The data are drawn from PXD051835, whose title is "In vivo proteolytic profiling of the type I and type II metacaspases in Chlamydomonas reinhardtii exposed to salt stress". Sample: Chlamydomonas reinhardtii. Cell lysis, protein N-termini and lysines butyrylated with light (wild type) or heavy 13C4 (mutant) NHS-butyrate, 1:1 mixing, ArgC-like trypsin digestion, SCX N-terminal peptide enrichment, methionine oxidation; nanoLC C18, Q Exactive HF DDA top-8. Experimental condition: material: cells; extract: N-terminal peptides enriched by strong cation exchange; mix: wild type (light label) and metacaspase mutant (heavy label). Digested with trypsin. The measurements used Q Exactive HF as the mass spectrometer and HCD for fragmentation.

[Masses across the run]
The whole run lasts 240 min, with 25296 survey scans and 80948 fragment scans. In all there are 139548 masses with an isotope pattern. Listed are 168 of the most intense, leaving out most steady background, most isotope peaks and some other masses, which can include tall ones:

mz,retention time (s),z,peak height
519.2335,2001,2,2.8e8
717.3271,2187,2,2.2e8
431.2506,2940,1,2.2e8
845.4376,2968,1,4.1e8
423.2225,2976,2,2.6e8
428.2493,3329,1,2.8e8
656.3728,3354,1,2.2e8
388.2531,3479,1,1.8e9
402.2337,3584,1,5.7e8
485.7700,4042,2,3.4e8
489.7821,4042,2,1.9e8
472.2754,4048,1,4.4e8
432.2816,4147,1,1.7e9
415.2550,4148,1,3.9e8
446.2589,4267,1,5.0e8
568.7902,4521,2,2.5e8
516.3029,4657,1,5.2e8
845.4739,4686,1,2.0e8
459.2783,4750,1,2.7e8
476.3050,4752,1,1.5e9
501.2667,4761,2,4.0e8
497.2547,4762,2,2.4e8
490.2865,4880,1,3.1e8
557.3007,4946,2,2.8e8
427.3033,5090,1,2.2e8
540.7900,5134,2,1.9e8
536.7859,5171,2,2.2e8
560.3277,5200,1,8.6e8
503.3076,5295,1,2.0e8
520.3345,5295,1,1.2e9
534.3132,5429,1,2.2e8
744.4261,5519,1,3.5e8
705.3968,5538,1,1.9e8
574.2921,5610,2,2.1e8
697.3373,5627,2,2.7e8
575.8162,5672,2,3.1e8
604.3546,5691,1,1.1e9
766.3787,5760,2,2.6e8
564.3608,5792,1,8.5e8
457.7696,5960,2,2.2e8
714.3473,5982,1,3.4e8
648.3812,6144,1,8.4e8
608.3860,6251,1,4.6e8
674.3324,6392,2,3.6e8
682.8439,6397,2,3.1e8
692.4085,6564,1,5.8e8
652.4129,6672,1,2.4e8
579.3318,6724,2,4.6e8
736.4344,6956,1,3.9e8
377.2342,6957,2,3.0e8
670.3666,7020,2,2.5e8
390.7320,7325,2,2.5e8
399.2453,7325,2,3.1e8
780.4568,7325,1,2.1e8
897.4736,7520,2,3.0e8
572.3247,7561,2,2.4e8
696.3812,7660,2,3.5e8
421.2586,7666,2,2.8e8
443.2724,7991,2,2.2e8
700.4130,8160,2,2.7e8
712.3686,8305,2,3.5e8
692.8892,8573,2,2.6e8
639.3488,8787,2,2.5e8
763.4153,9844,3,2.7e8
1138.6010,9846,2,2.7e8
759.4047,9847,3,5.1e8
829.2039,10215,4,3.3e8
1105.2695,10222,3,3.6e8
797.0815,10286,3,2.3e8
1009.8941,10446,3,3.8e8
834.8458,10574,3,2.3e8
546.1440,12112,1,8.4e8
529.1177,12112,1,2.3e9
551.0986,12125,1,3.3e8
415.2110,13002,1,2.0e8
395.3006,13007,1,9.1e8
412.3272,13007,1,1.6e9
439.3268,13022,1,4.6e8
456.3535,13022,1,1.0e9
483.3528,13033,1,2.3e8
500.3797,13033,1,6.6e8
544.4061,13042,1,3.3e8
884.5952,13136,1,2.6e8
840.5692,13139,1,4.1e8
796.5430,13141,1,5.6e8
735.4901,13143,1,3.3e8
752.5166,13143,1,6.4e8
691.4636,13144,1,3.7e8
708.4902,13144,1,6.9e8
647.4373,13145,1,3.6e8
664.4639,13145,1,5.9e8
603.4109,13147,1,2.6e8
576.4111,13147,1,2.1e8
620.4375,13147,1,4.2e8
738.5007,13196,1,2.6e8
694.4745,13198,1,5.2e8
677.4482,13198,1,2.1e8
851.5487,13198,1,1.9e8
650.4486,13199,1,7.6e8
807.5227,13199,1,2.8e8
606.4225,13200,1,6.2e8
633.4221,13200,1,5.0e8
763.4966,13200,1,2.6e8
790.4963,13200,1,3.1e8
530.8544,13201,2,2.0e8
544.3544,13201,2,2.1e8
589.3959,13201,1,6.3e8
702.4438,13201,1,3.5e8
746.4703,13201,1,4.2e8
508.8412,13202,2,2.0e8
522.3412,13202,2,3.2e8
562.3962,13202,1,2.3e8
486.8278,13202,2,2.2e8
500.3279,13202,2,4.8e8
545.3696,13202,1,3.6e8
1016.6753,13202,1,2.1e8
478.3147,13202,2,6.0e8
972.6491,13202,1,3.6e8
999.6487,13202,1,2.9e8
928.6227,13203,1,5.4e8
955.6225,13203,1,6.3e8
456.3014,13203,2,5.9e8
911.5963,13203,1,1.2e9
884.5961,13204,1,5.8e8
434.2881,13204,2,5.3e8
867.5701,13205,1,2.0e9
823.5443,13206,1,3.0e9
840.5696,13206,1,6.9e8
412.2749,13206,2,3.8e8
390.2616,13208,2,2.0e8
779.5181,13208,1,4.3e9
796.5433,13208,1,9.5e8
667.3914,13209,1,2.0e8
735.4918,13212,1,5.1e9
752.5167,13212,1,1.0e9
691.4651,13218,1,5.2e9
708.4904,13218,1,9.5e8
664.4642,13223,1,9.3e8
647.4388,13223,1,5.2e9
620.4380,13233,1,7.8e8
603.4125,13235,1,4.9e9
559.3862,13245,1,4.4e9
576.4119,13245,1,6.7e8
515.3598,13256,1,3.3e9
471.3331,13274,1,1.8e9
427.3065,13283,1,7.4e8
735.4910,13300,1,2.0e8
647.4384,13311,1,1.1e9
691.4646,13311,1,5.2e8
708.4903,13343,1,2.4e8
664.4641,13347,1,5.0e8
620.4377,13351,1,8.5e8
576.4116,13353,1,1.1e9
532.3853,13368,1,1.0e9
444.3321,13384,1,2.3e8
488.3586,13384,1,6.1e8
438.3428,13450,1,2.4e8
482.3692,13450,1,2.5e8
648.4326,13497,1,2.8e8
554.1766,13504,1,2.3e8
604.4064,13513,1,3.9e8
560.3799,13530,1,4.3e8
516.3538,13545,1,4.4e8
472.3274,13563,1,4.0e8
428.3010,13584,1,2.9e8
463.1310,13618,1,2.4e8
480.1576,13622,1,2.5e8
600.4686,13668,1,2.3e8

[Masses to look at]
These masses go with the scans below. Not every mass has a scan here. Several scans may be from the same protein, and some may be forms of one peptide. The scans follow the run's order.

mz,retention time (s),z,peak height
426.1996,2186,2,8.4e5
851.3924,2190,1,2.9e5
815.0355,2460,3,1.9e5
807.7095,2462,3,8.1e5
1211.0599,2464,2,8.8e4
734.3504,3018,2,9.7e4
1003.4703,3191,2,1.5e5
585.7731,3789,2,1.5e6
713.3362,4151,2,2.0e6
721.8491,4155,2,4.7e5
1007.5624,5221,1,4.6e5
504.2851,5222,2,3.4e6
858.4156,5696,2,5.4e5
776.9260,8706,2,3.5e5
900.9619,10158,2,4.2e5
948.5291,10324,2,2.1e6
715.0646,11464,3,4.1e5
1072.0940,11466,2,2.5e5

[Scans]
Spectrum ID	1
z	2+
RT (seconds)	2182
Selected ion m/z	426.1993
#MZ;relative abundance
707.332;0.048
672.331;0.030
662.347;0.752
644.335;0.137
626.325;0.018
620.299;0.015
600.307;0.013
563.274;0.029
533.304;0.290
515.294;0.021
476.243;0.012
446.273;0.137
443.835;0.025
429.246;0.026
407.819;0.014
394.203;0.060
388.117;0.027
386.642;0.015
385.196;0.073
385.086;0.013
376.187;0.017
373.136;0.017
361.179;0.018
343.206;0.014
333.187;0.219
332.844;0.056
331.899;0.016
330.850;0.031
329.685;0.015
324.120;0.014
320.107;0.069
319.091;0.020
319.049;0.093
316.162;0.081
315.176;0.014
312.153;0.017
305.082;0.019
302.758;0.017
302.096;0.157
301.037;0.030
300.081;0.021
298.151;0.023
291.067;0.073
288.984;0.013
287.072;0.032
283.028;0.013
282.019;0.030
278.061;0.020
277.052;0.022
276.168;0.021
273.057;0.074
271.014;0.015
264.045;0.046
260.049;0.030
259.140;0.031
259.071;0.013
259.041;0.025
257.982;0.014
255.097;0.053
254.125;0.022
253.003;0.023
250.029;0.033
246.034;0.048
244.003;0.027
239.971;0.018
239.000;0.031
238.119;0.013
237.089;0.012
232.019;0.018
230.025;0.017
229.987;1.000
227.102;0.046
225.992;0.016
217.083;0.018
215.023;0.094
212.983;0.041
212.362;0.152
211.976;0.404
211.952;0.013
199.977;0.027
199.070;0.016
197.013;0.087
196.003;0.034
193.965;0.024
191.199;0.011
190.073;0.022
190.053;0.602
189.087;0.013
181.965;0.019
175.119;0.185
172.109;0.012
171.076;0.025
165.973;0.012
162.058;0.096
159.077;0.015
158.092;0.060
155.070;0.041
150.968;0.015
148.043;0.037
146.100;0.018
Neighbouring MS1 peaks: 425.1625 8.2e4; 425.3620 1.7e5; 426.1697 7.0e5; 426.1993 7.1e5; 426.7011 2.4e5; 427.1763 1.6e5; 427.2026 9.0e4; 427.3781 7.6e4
Assignments: y1-NH3+ 158.092, GT internal 159.077, a1+ 162.058, y1+ 175.119, ES-CO internal 189.087, b1+ 190.053, ES-H2O internal 199.070, ES internal 217.083, b2-CH4SO+ 255.097, y2-NH3+ 259.140, y2+ 276.168, y3-H2O+ 315.176, y3-NH3+ 316.162, y3+ 333.187, b3-H2O+ 388.117, p-CH4SO++ 394.203, y4-NH3+ 429.246, y4+ 446.273, y5-H2O+ 515.294, y5+ 533.304, y6-H2O+ 644.335, y6+ 662.347
Candidate: [Acetyl]-M[Oxidation]ESIGTR (near certain, 99%)
From: PH domain-containing protein (CHLRE_09g387550v5, A0A2K3DDQ7)

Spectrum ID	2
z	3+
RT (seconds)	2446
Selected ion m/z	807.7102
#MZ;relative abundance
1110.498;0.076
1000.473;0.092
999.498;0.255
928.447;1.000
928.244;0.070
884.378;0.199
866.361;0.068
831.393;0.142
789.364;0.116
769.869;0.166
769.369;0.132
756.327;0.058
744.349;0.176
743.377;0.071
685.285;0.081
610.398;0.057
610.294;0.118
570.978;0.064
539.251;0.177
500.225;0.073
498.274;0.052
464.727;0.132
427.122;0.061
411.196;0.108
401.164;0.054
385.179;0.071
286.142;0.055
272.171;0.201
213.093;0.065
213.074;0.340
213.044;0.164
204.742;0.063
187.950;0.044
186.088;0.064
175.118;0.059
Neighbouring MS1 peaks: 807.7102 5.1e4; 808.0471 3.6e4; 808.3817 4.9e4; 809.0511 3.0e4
Assignments: y1+ 175.118, GQ internal 186.088, y2+ 272.171, b5+ 385.179, PGAGQ internal 411.196, y10++ 464.727, b9+ 685.285, y8+ 744.349, b10+ 756.327, y17++ 769.369, y17++ 13C 769.869, y9+ 831.393, b11-H2O+ 866.361, b11+ 884.378, y10+ 928.447, y11+ 999.498, y12-NH3+ 1110.498
Candidate: AAGGQGGDAAQPGAGQQAPSGGAASEPR (very likely, 90%)
From: BAT2 N-terminal domain-containing protein (CHLRE_01g013600v5, A0A2K3E5P4)

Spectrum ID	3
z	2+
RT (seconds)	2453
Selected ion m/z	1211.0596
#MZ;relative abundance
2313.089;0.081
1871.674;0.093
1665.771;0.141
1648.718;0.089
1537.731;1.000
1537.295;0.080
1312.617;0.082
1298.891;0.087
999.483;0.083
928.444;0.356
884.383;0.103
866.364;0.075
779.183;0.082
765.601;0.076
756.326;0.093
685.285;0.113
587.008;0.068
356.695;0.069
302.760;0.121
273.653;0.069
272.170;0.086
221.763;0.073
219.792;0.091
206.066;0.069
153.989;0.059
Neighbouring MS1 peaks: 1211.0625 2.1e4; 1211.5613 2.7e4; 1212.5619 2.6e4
Same neutral mass as scan 2, in a different charge state and at about the same time. Shared peaks include scan 2's b9+, b10+, b11+, y2+, y10+ and y11+.
Assignments: y2+ 272.170, b9+ 685.285, b10+ 756.326, b11-H2O+ 866.364, b11+ 884.383, y10+ 928.444, y11+ 999.483, y14+ 1312.617, y17+ 1537.731, y18+ 1665.771
Candidate: AAGGQGGDAAQPGAGQQAPSGGAASEPR (very likely, 90%)
From: BAT2 N-terminal domain-containing protein (CHLRE_01g013600v5, A0A2K3E5P4)

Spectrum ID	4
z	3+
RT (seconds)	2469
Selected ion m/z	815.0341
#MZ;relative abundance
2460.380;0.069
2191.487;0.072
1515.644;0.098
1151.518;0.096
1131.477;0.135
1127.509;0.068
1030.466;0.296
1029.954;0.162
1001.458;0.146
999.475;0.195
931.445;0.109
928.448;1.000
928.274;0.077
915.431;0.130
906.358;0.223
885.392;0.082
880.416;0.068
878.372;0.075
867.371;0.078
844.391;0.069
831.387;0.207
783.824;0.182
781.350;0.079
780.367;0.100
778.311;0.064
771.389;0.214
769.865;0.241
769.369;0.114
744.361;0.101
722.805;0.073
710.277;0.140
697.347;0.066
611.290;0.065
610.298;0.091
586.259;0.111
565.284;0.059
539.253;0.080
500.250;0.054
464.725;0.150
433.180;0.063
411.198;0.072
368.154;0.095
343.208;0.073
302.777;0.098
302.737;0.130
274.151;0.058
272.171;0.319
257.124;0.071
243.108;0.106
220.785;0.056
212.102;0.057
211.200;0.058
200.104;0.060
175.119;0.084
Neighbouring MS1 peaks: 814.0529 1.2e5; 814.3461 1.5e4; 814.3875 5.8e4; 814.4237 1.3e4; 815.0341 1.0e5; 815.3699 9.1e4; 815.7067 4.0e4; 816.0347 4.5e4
Assignments: y1+ 175.119, b3+ 200.104, GGQ internal 243.108, b4+ 257.124, y2+ 272.171, b5-NH3+ 368.154, PGAGQ internal 411.198, y10++ 464.725, y11++ 500.250, PGAGQQ internal 539.253, y8+ 744.361, y17++ 769.369, b10+ 778.311, y9+ 831.387, a11+ 878.372, b11+ 906.358, y10+ 928.448, y11+ 999.475, y22++ 1001.458, y23++ 1029.954, b14+ 1131.477, b18+ 1515.644
Candidate: AAGGQGGDAAQPGAGQQAPSGGAASEPR plus a sodium ion in place of a proton (+21.982 Da), site not determined (toss-up, 40%); else other (toss-up, 60%)
From: BAT2 N-terminal domain-containing protein (CHLRE_01g013600v5, A0A2K3E5P4), if the peptide is right

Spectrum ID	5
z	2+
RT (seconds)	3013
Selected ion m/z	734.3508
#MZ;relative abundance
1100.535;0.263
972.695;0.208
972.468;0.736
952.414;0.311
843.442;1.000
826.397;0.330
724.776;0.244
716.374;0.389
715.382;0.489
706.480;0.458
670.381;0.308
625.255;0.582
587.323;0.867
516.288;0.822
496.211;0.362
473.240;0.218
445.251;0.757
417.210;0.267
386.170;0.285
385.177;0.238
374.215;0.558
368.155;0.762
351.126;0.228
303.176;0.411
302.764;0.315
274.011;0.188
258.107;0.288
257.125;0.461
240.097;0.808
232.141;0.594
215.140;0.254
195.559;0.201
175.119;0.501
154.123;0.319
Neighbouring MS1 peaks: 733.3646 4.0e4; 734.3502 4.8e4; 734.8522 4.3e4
Assignments: y1+ 175.119, y2+ 232.141, b2+ 240.097, QQ internal 257.125, QE internal 258.107, y3+ 303.176, b3-NH3+ 351.126, b3+ 368.155, y4+ 374.215, y5+ 445.251, b4+ 496.211, y6+ 516.288, y7+ 587.323, b5+ 625.255, y8+ 715.382, y9+ 843.442, b8+ 952.414, y10+ 972.468, y11+ 1100.535
Candidate: [Gln->pyro-Glu]-QQQQEQQAAAAAGR (near certain, 99%)
From: C2 domain-containing protein (CHLRE_03g202449v5, A0A2K3DZQ1)

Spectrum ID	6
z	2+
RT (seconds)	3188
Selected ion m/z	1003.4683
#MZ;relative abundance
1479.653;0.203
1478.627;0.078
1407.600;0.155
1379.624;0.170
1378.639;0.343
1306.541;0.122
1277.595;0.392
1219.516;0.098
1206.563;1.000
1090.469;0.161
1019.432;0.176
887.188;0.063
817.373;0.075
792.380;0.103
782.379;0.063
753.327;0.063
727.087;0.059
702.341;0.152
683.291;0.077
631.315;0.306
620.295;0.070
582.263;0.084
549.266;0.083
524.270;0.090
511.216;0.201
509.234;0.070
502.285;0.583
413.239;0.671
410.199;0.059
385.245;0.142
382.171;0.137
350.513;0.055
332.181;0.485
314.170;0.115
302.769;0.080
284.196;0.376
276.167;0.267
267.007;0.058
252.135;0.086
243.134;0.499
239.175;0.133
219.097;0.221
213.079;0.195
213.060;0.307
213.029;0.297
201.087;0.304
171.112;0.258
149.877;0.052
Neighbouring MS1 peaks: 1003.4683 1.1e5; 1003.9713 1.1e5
Assignments: b2+ 201.087, y2+ 276.167, b6-H2O+ 509.234, y5+ 549.266, y6+ 620.295, b9-H2O+ 782.379, y8+ 792.380, y12+ 1206.563, y13+ 1277.595, y14+ 1378.639
Candidate: EATGPATTAPTTDATAGTDTR (very likely, 90%)
From: Senescence domain-containing protein (CHLRE_04g217930v5, A0A2K3DTH6)

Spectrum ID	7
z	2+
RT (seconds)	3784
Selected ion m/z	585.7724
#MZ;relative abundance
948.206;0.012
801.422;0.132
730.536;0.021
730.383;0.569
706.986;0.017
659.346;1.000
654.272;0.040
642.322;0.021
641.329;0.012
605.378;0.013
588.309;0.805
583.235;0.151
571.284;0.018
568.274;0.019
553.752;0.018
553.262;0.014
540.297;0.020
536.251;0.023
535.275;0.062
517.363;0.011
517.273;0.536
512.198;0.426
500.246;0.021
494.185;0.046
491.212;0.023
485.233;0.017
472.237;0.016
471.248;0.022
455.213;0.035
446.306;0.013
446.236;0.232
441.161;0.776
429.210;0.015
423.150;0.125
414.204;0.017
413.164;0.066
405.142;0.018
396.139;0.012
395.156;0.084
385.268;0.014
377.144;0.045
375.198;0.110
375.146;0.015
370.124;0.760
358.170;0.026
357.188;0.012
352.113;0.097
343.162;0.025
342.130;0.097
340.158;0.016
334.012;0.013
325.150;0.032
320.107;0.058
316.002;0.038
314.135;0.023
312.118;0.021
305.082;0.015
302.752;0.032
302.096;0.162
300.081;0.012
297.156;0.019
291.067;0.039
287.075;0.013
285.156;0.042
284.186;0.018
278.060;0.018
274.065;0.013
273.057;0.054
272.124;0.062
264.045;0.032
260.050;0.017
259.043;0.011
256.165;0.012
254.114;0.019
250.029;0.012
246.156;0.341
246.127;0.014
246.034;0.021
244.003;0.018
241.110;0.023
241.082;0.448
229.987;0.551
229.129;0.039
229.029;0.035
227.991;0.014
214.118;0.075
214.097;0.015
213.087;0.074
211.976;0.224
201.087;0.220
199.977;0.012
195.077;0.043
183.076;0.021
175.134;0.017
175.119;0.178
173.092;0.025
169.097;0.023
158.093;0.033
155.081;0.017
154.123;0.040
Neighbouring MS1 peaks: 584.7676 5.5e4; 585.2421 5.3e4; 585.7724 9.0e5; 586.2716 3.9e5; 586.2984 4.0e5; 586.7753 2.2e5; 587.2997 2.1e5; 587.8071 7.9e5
Assignments: y1-NH3+ 158.093, EA-CO internal 173.092, y1+ 175.119, EA-H2O internal 183.076, EA internal 201.087, a2+ 213.087, AAA internal 214.118, y2-NH3+ 229.129, b2+ 241.082, y2+ 246.156, EAA-H2O internal 254.114, EAA internal 272.124, AAAA internal 285.156, a3+ 342.130, EAAA internal 343.162, b3-H2O+ 352.113, y3-H2O+ 357.188, y3-NH3+ 358.170, b3+ 370.124, y3+ 375.198, a4+ 413.164, b4-H2O+ 423.150, y4-NH3+ 429.210, b4+ 441.161, y4+ 446.236, b5-H2O+ 494.185, y5-NH3+ 500.246, b5+ 512.198, y5+ 517.273, y6-NH3+ 571.284, b6+ 583.235, y6+ 588.309, y7-H2O+ 641.329, y7-NH3+ 642.322, b7+ 654.272, y7+ 659.346, y8+ 730.383, y9+ 801.422
Candidate: [Gln->pyro-Glu]-QEEAAAAAAEAR (near certain, 99%)
From: PH domain-containing protein (CHLRE_09g387550v5, A0A2K3DDQ7)

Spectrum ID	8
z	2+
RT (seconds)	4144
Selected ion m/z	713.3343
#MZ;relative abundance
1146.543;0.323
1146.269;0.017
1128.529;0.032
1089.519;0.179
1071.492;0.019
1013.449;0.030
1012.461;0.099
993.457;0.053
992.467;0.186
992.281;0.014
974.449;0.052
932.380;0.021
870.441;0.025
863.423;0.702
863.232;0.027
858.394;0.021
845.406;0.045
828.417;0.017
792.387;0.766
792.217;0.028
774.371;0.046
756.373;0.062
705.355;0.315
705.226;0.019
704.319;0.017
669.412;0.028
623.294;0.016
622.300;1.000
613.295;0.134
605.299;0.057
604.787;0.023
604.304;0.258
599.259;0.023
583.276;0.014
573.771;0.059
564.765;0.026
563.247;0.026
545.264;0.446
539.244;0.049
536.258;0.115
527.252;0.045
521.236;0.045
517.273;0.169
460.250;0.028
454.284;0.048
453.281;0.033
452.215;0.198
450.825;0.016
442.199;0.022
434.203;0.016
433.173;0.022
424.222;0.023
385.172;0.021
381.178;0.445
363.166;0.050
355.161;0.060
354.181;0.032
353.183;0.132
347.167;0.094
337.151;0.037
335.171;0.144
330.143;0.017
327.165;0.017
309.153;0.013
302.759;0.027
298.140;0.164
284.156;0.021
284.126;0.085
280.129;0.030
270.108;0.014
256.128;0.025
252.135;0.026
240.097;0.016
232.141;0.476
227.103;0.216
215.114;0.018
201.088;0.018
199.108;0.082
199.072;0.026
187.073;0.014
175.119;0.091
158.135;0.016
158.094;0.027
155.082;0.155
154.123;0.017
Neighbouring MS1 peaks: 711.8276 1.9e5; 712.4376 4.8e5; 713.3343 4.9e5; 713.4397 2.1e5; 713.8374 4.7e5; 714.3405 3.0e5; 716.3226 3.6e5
Assignments: a2+ 155.082, y1-NH3+ 158.094, y1+ 175.119, PE-CO internal 199.108, EA internal 201.088, y2-NH3+ 215.114, PE internal 227.103, y2+ 232.141, a3+ 252.135, b3+ 280.129, GPE internal 284.126, PEA internal 298.140, y3-NH3+ 330.143, b4+ 337.151, y3+ 347.167, y7++ 353.183, GPEA internal 355.161, PGPE internal 381.178, PEAS internal 385.172, b5+ 434.203, PGPEA internal 452.215, y4+ 460.250, y5+ 517.273, y11-H2O++ 536.258, PGPEAS internal 539.244, y11++ 545.264, b6+ 563.247, y12-H2O++ 564.765, y12++ 573.771, y6+ 604.304, y13-H2O++ 613.295, y13++ 622.300, y7+ 705.355, y8-H2O+ 774.371, y8+ 792.387, y9-H2O+ 845.406, y9+ 863.423, y10-H2O+ 974.449, y10+ 992.467, y11+ 1089.519, y12-H2O+ 1128.529, y12+ 1146.543
Candidate: [Gln->pyro-Glu]-QAPGPEASTSGLDGR (near certain, 99%)
From: K Homology domain-containing protein (CHLRE_02g110500v5, A0A2K3E2Z8)

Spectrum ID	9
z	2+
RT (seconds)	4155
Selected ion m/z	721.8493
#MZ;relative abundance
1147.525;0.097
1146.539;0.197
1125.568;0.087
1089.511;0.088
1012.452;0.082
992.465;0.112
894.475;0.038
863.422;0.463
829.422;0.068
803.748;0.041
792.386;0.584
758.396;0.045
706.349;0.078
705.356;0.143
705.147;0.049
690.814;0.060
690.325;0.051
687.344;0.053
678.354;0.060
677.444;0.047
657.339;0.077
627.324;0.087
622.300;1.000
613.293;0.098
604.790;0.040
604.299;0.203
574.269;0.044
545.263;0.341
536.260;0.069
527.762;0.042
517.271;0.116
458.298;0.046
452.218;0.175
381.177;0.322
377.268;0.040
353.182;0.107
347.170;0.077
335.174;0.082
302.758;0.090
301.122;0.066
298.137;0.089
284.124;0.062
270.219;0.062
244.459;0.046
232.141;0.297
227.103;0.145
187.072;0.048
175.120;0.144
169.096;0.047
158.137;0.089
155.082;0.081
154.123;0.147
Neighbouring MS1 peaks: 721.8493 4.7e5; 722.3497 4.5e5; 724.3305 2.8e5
Against scan 8, this peptide measures about 17.03 Da heavier. Shared peaks include that scan's y7++, y8+, y9+, y10+, y11+, y11++, y12+ and y13++.
Assignments: PG internal 155.082, AP internal 169.096, y1+ 175.120, PE internal 227.103, y2+ 232.141, GPE internal 284.124, PEA internal 298.137, y3+ 347.170, y7++ 353.182, PGPE internal 381.177, PGPEA internal 452.218, y5+ 517.271, y11-H2O++ 536.260, y11++ 545.263, y6+ 604.299, y13-H2O++ 613.293, y13++ 622.300, y7-H2O+ 687.344, y7+ 705.356, y8+ 792.386, y9+ 863.422, y10+ 992.465, y11+ 1089.511, y12+ 1146.539
Candidate: QAPGPEASTSGLDGR (near certain, 99%)
From: K Homology domain-containing protein (CHLRE_02g110500v5, A0A2K3E2Z8)

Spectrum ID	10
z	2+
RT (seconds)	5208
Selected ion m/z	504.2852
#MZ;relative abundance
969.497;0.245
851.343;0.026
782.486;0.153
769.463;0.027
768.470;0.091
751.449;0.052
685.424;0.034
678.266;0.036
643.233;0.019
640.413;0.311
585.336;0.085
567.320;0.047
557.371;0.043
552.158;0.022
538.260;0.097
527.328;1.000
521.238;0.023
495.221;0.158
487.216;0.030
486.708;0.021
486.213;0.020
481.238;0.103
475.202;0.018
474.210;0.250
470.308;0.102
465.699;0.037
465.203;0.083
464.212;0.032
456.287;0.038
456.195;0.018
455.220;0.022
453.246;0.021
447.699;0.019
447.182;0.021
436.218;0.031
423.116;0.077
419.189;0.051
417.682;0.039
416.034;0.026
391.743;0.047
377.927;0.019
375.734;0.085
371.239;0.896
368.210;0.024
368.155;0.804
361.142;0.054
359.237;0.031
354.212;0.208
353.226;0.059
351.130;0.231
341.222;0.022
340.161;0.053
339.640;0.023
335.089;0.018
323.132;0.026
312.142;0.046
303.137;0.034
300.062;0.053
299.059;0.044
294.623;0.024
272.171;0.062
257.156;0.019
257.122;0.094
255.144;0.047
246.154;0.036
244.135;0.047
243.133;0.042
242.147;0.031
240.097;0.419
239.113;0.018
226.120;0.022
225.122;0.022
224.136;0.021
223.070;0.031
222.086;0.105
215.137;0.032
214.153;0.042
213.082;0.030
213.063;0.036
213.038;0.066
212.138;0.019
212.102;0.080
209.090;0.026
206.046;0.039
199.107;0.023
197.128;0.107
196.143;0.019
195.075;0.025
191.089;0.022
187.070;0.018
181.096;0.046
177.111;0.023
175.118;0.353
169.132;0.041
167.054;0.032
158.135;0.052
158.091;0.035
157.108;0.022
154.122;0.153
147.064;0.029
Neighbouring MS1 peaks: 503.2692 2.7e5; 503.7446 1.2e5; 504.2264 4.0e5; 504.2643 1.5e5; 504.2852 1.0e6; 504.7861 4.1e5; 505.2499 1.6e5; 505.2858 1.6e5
Assignments: y1-H2O+ 157.108, y1-NH3+ 158.091, VP-CO internal 169.132, y1+ 175.118, VP internal 197.128, a2+ 212.102, QL-CO internal 214.153, b2-H2O+ 222.086, b2-NH3+ 223.070, b2+ 240.097, QL internal 242.147, QQ internal 257.122, a3+ 340.161, b3-NH3+ 351.130, y3-H2O+ 353.226, y3-NH3+ 354.212, b3+ 368.155, y3+ 371.239, a4+ 453.246, b4-NH3+ 464.212, y4+ 470.308, b4+ 481.238, b5-NH3+ 521.238, y5+ 527.328, b5+ 538.260, y6+ 640.413, y7-NH3+ 751.449, y7+ 768.470
Candidate: [Gln->pyro-Glu]-QQQLGVPVR (near certain, 99%)
From: D-ribulose kinase (CHLRE_02g098150v5, A8I252)

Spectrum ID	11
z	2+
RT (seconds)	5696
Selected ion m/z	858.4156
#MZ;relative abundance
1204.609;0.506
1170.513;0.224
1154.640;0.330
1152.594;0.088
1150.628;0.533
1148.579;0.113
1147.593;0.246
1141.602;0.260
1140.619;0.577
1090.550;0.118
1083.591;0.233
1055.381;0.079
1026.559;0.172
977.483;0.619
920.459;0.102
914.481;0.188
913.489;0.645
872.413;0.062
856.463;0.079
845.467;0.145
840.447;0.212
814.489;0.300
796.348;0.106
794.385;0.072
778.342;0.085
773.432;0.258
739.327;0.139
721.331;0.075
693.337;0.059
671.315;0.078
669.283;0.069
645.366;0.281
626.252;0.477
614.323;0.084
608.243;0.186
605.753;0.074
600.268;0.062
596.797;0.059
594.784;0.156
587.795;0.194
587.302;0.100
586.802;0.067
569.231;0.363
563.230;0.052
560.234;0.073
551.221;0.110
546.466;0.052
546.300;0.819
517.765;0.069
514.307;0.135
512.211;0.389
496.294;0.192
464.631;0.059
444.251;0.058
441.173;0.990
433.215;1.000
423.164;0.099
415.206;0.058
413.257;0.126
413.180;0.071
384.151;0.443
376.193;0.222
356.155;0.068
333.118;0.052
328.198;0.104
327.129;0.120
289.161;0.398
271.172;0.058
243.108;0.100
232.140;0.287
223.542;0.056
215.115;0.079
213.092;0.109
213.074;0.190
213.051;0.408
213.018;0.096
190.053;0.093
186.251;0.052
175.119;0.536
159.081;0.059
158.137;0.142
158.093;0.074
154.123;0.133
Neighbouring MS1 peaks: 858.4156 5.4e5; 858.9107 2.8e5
Assignments: y1-NH3+ 158.093, y1+ 175.119, y2-NH3+ 215.115, y2+ 232.140, GGGA internal 243.108, y3+ 289.161, b4+ 327.129, a5+ 356.155, y4+ 376.193, b5+ 384.151, a6+ 413.180, y5-H2O+ 415.206, b6-H2O+ 423.164, y5+ 433.215, b6+ 441.173, b7+ 512.211, y6+ 546.300, b8-H2O+ 551.221, b8+ 569.231, b9-H2O+ 608.243, b9+ 626.252, y7+ 645.366, b10-H2O+ 721.331, y8+ 773.432, b11-H2O+ 778.342, y19-NH3++ 794.385, y9-CH4SO+ 856.463, y10-CH4SO+ 913.489, y9+ 920.459, y10+ 977.483, y12-CH4SO+ 1083.591, y12+ 1147.593, b14+ 1170.513, y13+ 1204.609
Candidate: [Gln->pyro-Glu]-QTGGGGAGGLGM[Oxidation]QVLGSGGR (near certain, 99%)
From: Sphingomyelin phosphodiesterase 4 (CHLRE_06g278126v5, A0A2K3DNY6)

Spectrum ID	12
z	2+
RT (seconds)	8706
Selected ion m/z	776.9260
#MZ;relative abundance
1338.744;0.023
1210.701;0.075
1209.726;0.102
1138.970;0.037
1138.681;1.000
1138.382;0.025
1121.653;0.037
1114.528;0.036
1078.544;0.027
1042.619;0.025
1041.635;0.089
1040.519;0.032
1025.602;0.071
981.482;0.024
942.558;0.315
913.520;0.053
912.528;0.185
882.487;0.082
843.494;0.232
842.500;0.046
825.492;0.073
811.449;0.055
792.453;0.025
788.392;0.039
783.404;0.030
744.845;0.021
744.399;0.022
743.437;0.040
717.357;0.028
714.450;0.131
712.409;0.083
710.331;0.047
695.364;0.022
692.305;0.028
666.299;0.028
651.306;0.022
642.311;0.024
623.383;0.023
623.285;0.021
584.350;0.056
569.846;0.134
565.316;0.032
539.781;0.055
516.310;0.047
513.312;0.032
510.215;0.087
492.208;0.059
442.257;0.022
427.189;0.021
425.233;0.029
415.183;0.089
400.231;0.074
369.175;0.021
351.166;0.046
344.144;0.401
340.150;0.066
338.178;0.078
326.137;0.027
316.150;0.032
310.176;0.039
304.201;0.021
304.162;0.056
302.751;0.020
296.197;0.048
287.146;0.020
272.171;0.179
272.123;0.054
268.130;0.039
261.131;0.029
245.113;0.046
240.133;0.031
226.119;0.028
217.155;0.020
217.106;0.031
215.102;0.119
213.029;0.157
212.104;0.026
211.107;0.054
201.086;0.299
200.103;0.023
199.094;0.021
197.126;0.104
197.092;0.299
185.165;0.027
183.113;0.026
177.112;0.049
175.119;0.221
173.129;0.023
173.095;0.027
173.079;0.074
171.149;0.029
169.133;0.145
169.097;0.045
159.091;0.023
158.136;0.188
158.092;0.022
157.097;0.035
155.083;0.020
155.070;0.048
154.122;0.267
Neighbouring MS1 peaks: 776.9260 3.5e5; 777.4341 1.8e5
Assignments: y1-NH3+ 158.092, y1+ 175.119, a2+ 183.113, b2+ 211.107, y2+ 272.171, b3+ 340.150, y3+ 400.231, b5-H2O+ 510.215, y4+ 513.312, y5+ 584.350, b7-H2O+ 710.331, y6+ 712.409, y7+ 825.492, y8+ 912.528, y9+ 1025.602, b10+ 1040.519
Candidate: [Gln->pyro-Glu]-QVESTLSLQALQPR (near certain, 99%)
From: Inner membrane ALBINO3-like protein 2, chloroplastic (ALB3.2, Q8LKI3)

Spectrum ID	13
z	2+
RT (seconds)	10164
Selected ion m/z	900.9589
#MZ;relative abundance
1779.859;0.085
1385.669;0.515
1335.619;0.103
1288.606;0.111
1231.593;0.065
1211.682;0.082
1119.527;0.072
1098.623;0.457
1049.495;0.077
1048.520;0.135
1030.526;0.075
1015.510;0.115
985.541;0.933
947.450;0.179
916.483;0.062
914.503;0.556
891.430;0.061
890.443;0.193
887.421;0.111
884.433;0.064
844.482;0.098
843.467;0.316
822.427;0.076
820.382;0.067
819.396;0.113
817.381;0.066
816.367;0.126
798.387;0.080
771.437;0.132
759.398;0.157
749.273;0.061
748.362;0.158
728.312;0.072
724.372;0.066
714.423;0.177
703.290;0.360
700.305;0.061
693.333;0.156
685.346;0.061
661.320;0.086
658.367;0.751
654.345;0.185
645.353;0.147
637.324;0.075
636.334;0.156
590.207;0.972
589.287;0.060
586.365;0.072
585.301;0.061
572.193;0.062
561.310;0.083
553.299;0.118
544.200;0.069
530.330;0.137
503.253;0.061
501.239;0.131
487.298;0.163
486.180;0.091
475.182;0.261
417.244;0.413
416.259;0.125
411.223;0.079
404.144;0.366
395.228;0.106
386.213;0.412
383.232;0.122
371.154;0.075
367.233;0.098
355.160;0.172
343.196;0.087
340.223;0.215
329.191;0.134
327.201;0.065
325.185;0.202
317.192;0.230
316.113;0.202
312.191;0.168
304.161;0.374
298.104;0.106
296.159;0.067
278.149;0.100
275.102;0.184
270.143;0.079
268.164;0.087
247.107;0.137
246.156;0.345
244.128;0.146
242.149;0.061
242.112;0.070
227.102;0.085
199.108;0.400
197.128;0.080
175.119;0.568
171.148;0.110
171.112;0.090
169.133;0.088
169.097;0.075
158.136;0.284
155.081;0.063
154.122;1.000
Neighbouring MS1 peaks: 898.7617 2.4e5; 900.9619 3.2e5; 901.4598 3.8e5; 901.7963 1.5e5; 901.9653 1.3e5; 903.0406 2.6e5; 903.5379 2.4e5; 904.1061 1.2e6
Assignments: y1+ 175.119, AVA internal 242.149, y2+ 246.156, a2+ 247.107, b2+ 275.102, EAD-H2O internal 298.104, EAD internal 316.113, y3+ 317.192, b3+ 404.144, y4+ 416.259, b4+ 475.182, y5+ 487.298, b5-H2O+ 572.193, y6+ 586.365, b5+ 590.207, b6+ 703.290, y7+ 714.423, y8+ 843.467, y9+ 914.503, y10+ 985.541, y11+ 1098.623
Candidate: [Gln->pyro-Glu]-QYEADLLAAEQVAVAAR (near certain, 99%)
From: CBM20 domain-containing protein (CHLRE_12g492750v5, A0A2K3D1W5)

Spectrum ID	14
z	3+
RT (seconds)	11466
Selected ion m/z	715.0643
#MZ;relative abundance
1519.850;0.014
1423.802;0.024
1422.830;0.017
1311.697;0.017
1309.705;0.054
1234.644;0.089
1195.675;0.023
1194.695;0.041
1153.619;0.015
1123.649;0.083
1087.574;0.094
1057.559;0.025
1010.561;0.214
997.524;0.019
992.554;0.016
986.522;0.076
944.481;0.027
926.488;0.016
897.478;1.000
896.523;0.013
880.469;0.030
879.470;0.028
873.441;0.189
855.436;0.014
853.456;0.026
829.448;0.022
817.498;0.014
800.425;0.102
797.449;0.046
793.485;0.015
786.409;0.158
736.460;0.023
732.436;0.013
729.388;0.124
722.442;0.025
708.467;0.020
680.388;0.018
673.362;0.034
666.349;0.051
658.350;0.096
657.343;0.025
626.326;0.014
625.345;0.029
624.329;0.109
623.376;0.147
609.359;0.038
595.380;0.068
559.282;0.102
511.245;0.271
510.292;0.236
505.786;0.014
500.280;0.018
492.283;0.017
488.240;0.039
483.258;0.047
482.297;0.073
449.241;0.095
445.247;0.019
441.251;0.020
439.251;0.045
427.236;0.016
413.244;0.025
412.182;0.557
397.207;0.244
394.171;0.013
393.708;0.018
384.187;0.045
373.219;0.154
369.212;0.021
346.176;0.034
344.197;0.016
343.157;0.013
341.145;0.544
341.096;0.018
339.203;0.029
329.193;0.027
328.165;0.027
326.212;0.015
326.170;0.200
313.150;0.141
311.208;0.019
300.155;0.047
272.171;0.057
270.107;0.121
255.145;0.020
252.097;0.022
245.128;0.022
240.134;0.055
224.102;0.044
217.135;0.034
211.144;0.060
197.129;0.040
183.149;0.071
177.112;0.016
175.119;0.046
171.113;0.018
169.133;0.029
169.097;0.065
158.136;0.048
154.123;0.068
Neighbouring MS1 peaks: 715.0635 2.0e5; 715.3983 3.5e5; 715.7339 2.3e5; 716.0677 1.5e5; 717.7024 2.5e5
Assignments: PA internal 169.097, AV internal 171.113, y1+ 175.119, LP-CO internal 183.149, LP internal 211.144, PAA internal 240.134, b3-H2O+ 252.097, y2-NH3+ 255.145, b3+ 270.107, y2+ 272.171, LDA internal 300.155, a4+ 313.150, PLD internal 326.170, PAAV internal 339.203, b4+ 341.145, y3+ 373.219, a5+ 384.187, b5-H2O+ 394.171, PLDA internal 397.207, b5+ 412.182, LPLD internal 439.251, y9++ 449.241, a6+ 483.258, y4+ 488.240, y10++ 505.786, PLDAI internal 510.292, b6+ 511.245, y5+ 559.282, PLDAIL internal 623.376, b7+ 624.329, y6+ 658.350, y7+ 729.388, y8+ 800.425, y9-H2O+ 879.470, y9-H2O+ 13C 880.469, y9+ 897.478, y10-H2O+ 992.554, y10+ 1010.561, y11+ 1123.649, y12+ 1194.695, y13+ 1309.705, y15+ 1519.850
Candidate: [Gln->pyro-Glu]-QSAAAVLPLDAILPAAVADTPR (near certain, 99%)
From: Sphingomyelin phosphodiesterase 4 (CHLRE_06g278126v5, A0A2K3DNY6)

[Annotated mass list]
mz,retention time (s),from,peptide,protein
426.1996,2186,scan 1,[Acetyl]-M[Oxidation]ESIGTR,PH domain-containing protein (A0A2K3DDQ7)
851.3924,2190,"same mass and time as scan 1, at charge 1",[Acetyl]-M[Oxidation]ESIGTR,PH domain-containing protein (A0A2K3DDQ7)
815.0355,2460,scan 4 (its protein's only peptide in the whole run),"AAGGQGGDAAQPGAGQQAPSGGAASEPR and a sodium ion in place of a proton (+21.982 Da), position not fixed by the fragments (only a guess)","BAT2 N-terminal domain-containing protein (A0A2K3E5P4), if the peptide is right (rests on one peptide)"
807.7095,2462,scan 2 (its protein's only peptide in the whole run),AAGGQGGDAAQPGAGQQAPSGGAASEPR,BAT2 N-terminal domain-containing protein (A0A2K3E5P4) (rests on one peptide)
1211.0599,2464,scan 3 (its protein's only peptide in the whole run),AAGGQGGDAAQPGAGQQAPSGGAASEPR,BAT2 N-terminal domain-containing protein (A0A2K3E5P4) (rests on one peptide)
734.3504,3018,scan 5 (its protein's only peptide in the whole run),[Gln->pyro-Glu]-QQQQEQQAAAAAGR,C2 domain-containing protein (A0A2K3DZQ1) (rests on one peptide)
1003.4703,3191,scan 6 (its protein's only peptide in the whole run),EATGPATTAPTTDATAGTDTR,Senescence domain-containing protein (A0A2K3DTH6) (rests on one peptide)
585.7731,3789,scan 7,[Gln->pyro-Glu]-QEEAAAAAAEAR,PH domain-containing protein (A0A2K3DDQ7)
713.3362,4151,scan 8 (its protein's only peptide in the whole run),[Gln->pyro-Glu]-QAPGPEASTSGLDGR,K Homology domain-containing protein (A0A2K3E2Z8) (rests on one peptide)
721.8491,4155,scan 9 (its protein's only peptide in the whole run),QAPGPEASTSGLDGR,K Homology domain-containing protein (A0A2K3E2Z8) (rests on one peptide)
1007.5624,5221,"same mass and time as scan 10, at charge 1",[Gln->pyro-Glu]-QQQLGVPVR,D-ribulose kinase (A8I252)
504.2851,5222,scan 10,[Gln->pyro-Glu]-QQQLGVPVR,D-ribulose kinase (A8I252)
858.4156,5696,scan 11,[Gln->pyro-Glu]-QTGGGGAGGLGM[Oxidation]QVLGSGGR,Sphingomyelin phosphodiesterase 4 (A0A2K3DNY6)
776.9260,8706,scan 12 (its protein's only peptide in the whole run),[Gln->pyro-Glu]-QVESTLSLQALQPR,ALB3.2 (rests on one peptide)
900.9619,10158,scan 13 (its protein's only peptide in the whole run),[Gln->pyro-Glu]-QYEADLLAAEQVAVAAR,CBM20 domain-containing protein (A0A2K3D1W5) (rests on one peptide)
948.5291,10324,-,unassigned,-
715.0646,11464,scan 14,[Gln->pyro-Glu]-QSAAAVLPLDAILPAAVADTPR,Sphingomyelin phosphodiesterase 4 (A0A2K3DNY6)
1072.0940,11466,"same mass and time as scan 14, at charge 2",[Gln->pyro-Glu]-QSAAAVLPLDAILPAAVADTPR,Sphingomyelin phosphodiesterase 4 (A0A2K3DNY6)

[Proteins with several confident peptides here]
- Scans 1 and 7: 2 peptides of PH domain-containing protein (CHLRE_09g387550v5, A0A2K3DDQ7). These scans cover residues 1-7 and 122-133 of its 658 residues.
- Scans 11 and 14: 2 peptides of Sphingomyelin phosphodiesterase 4 (CHLRE_06g278126v5, A0A2K3DNY6). These scans cover residues 518-537 and 923-944 of its 1244 residues.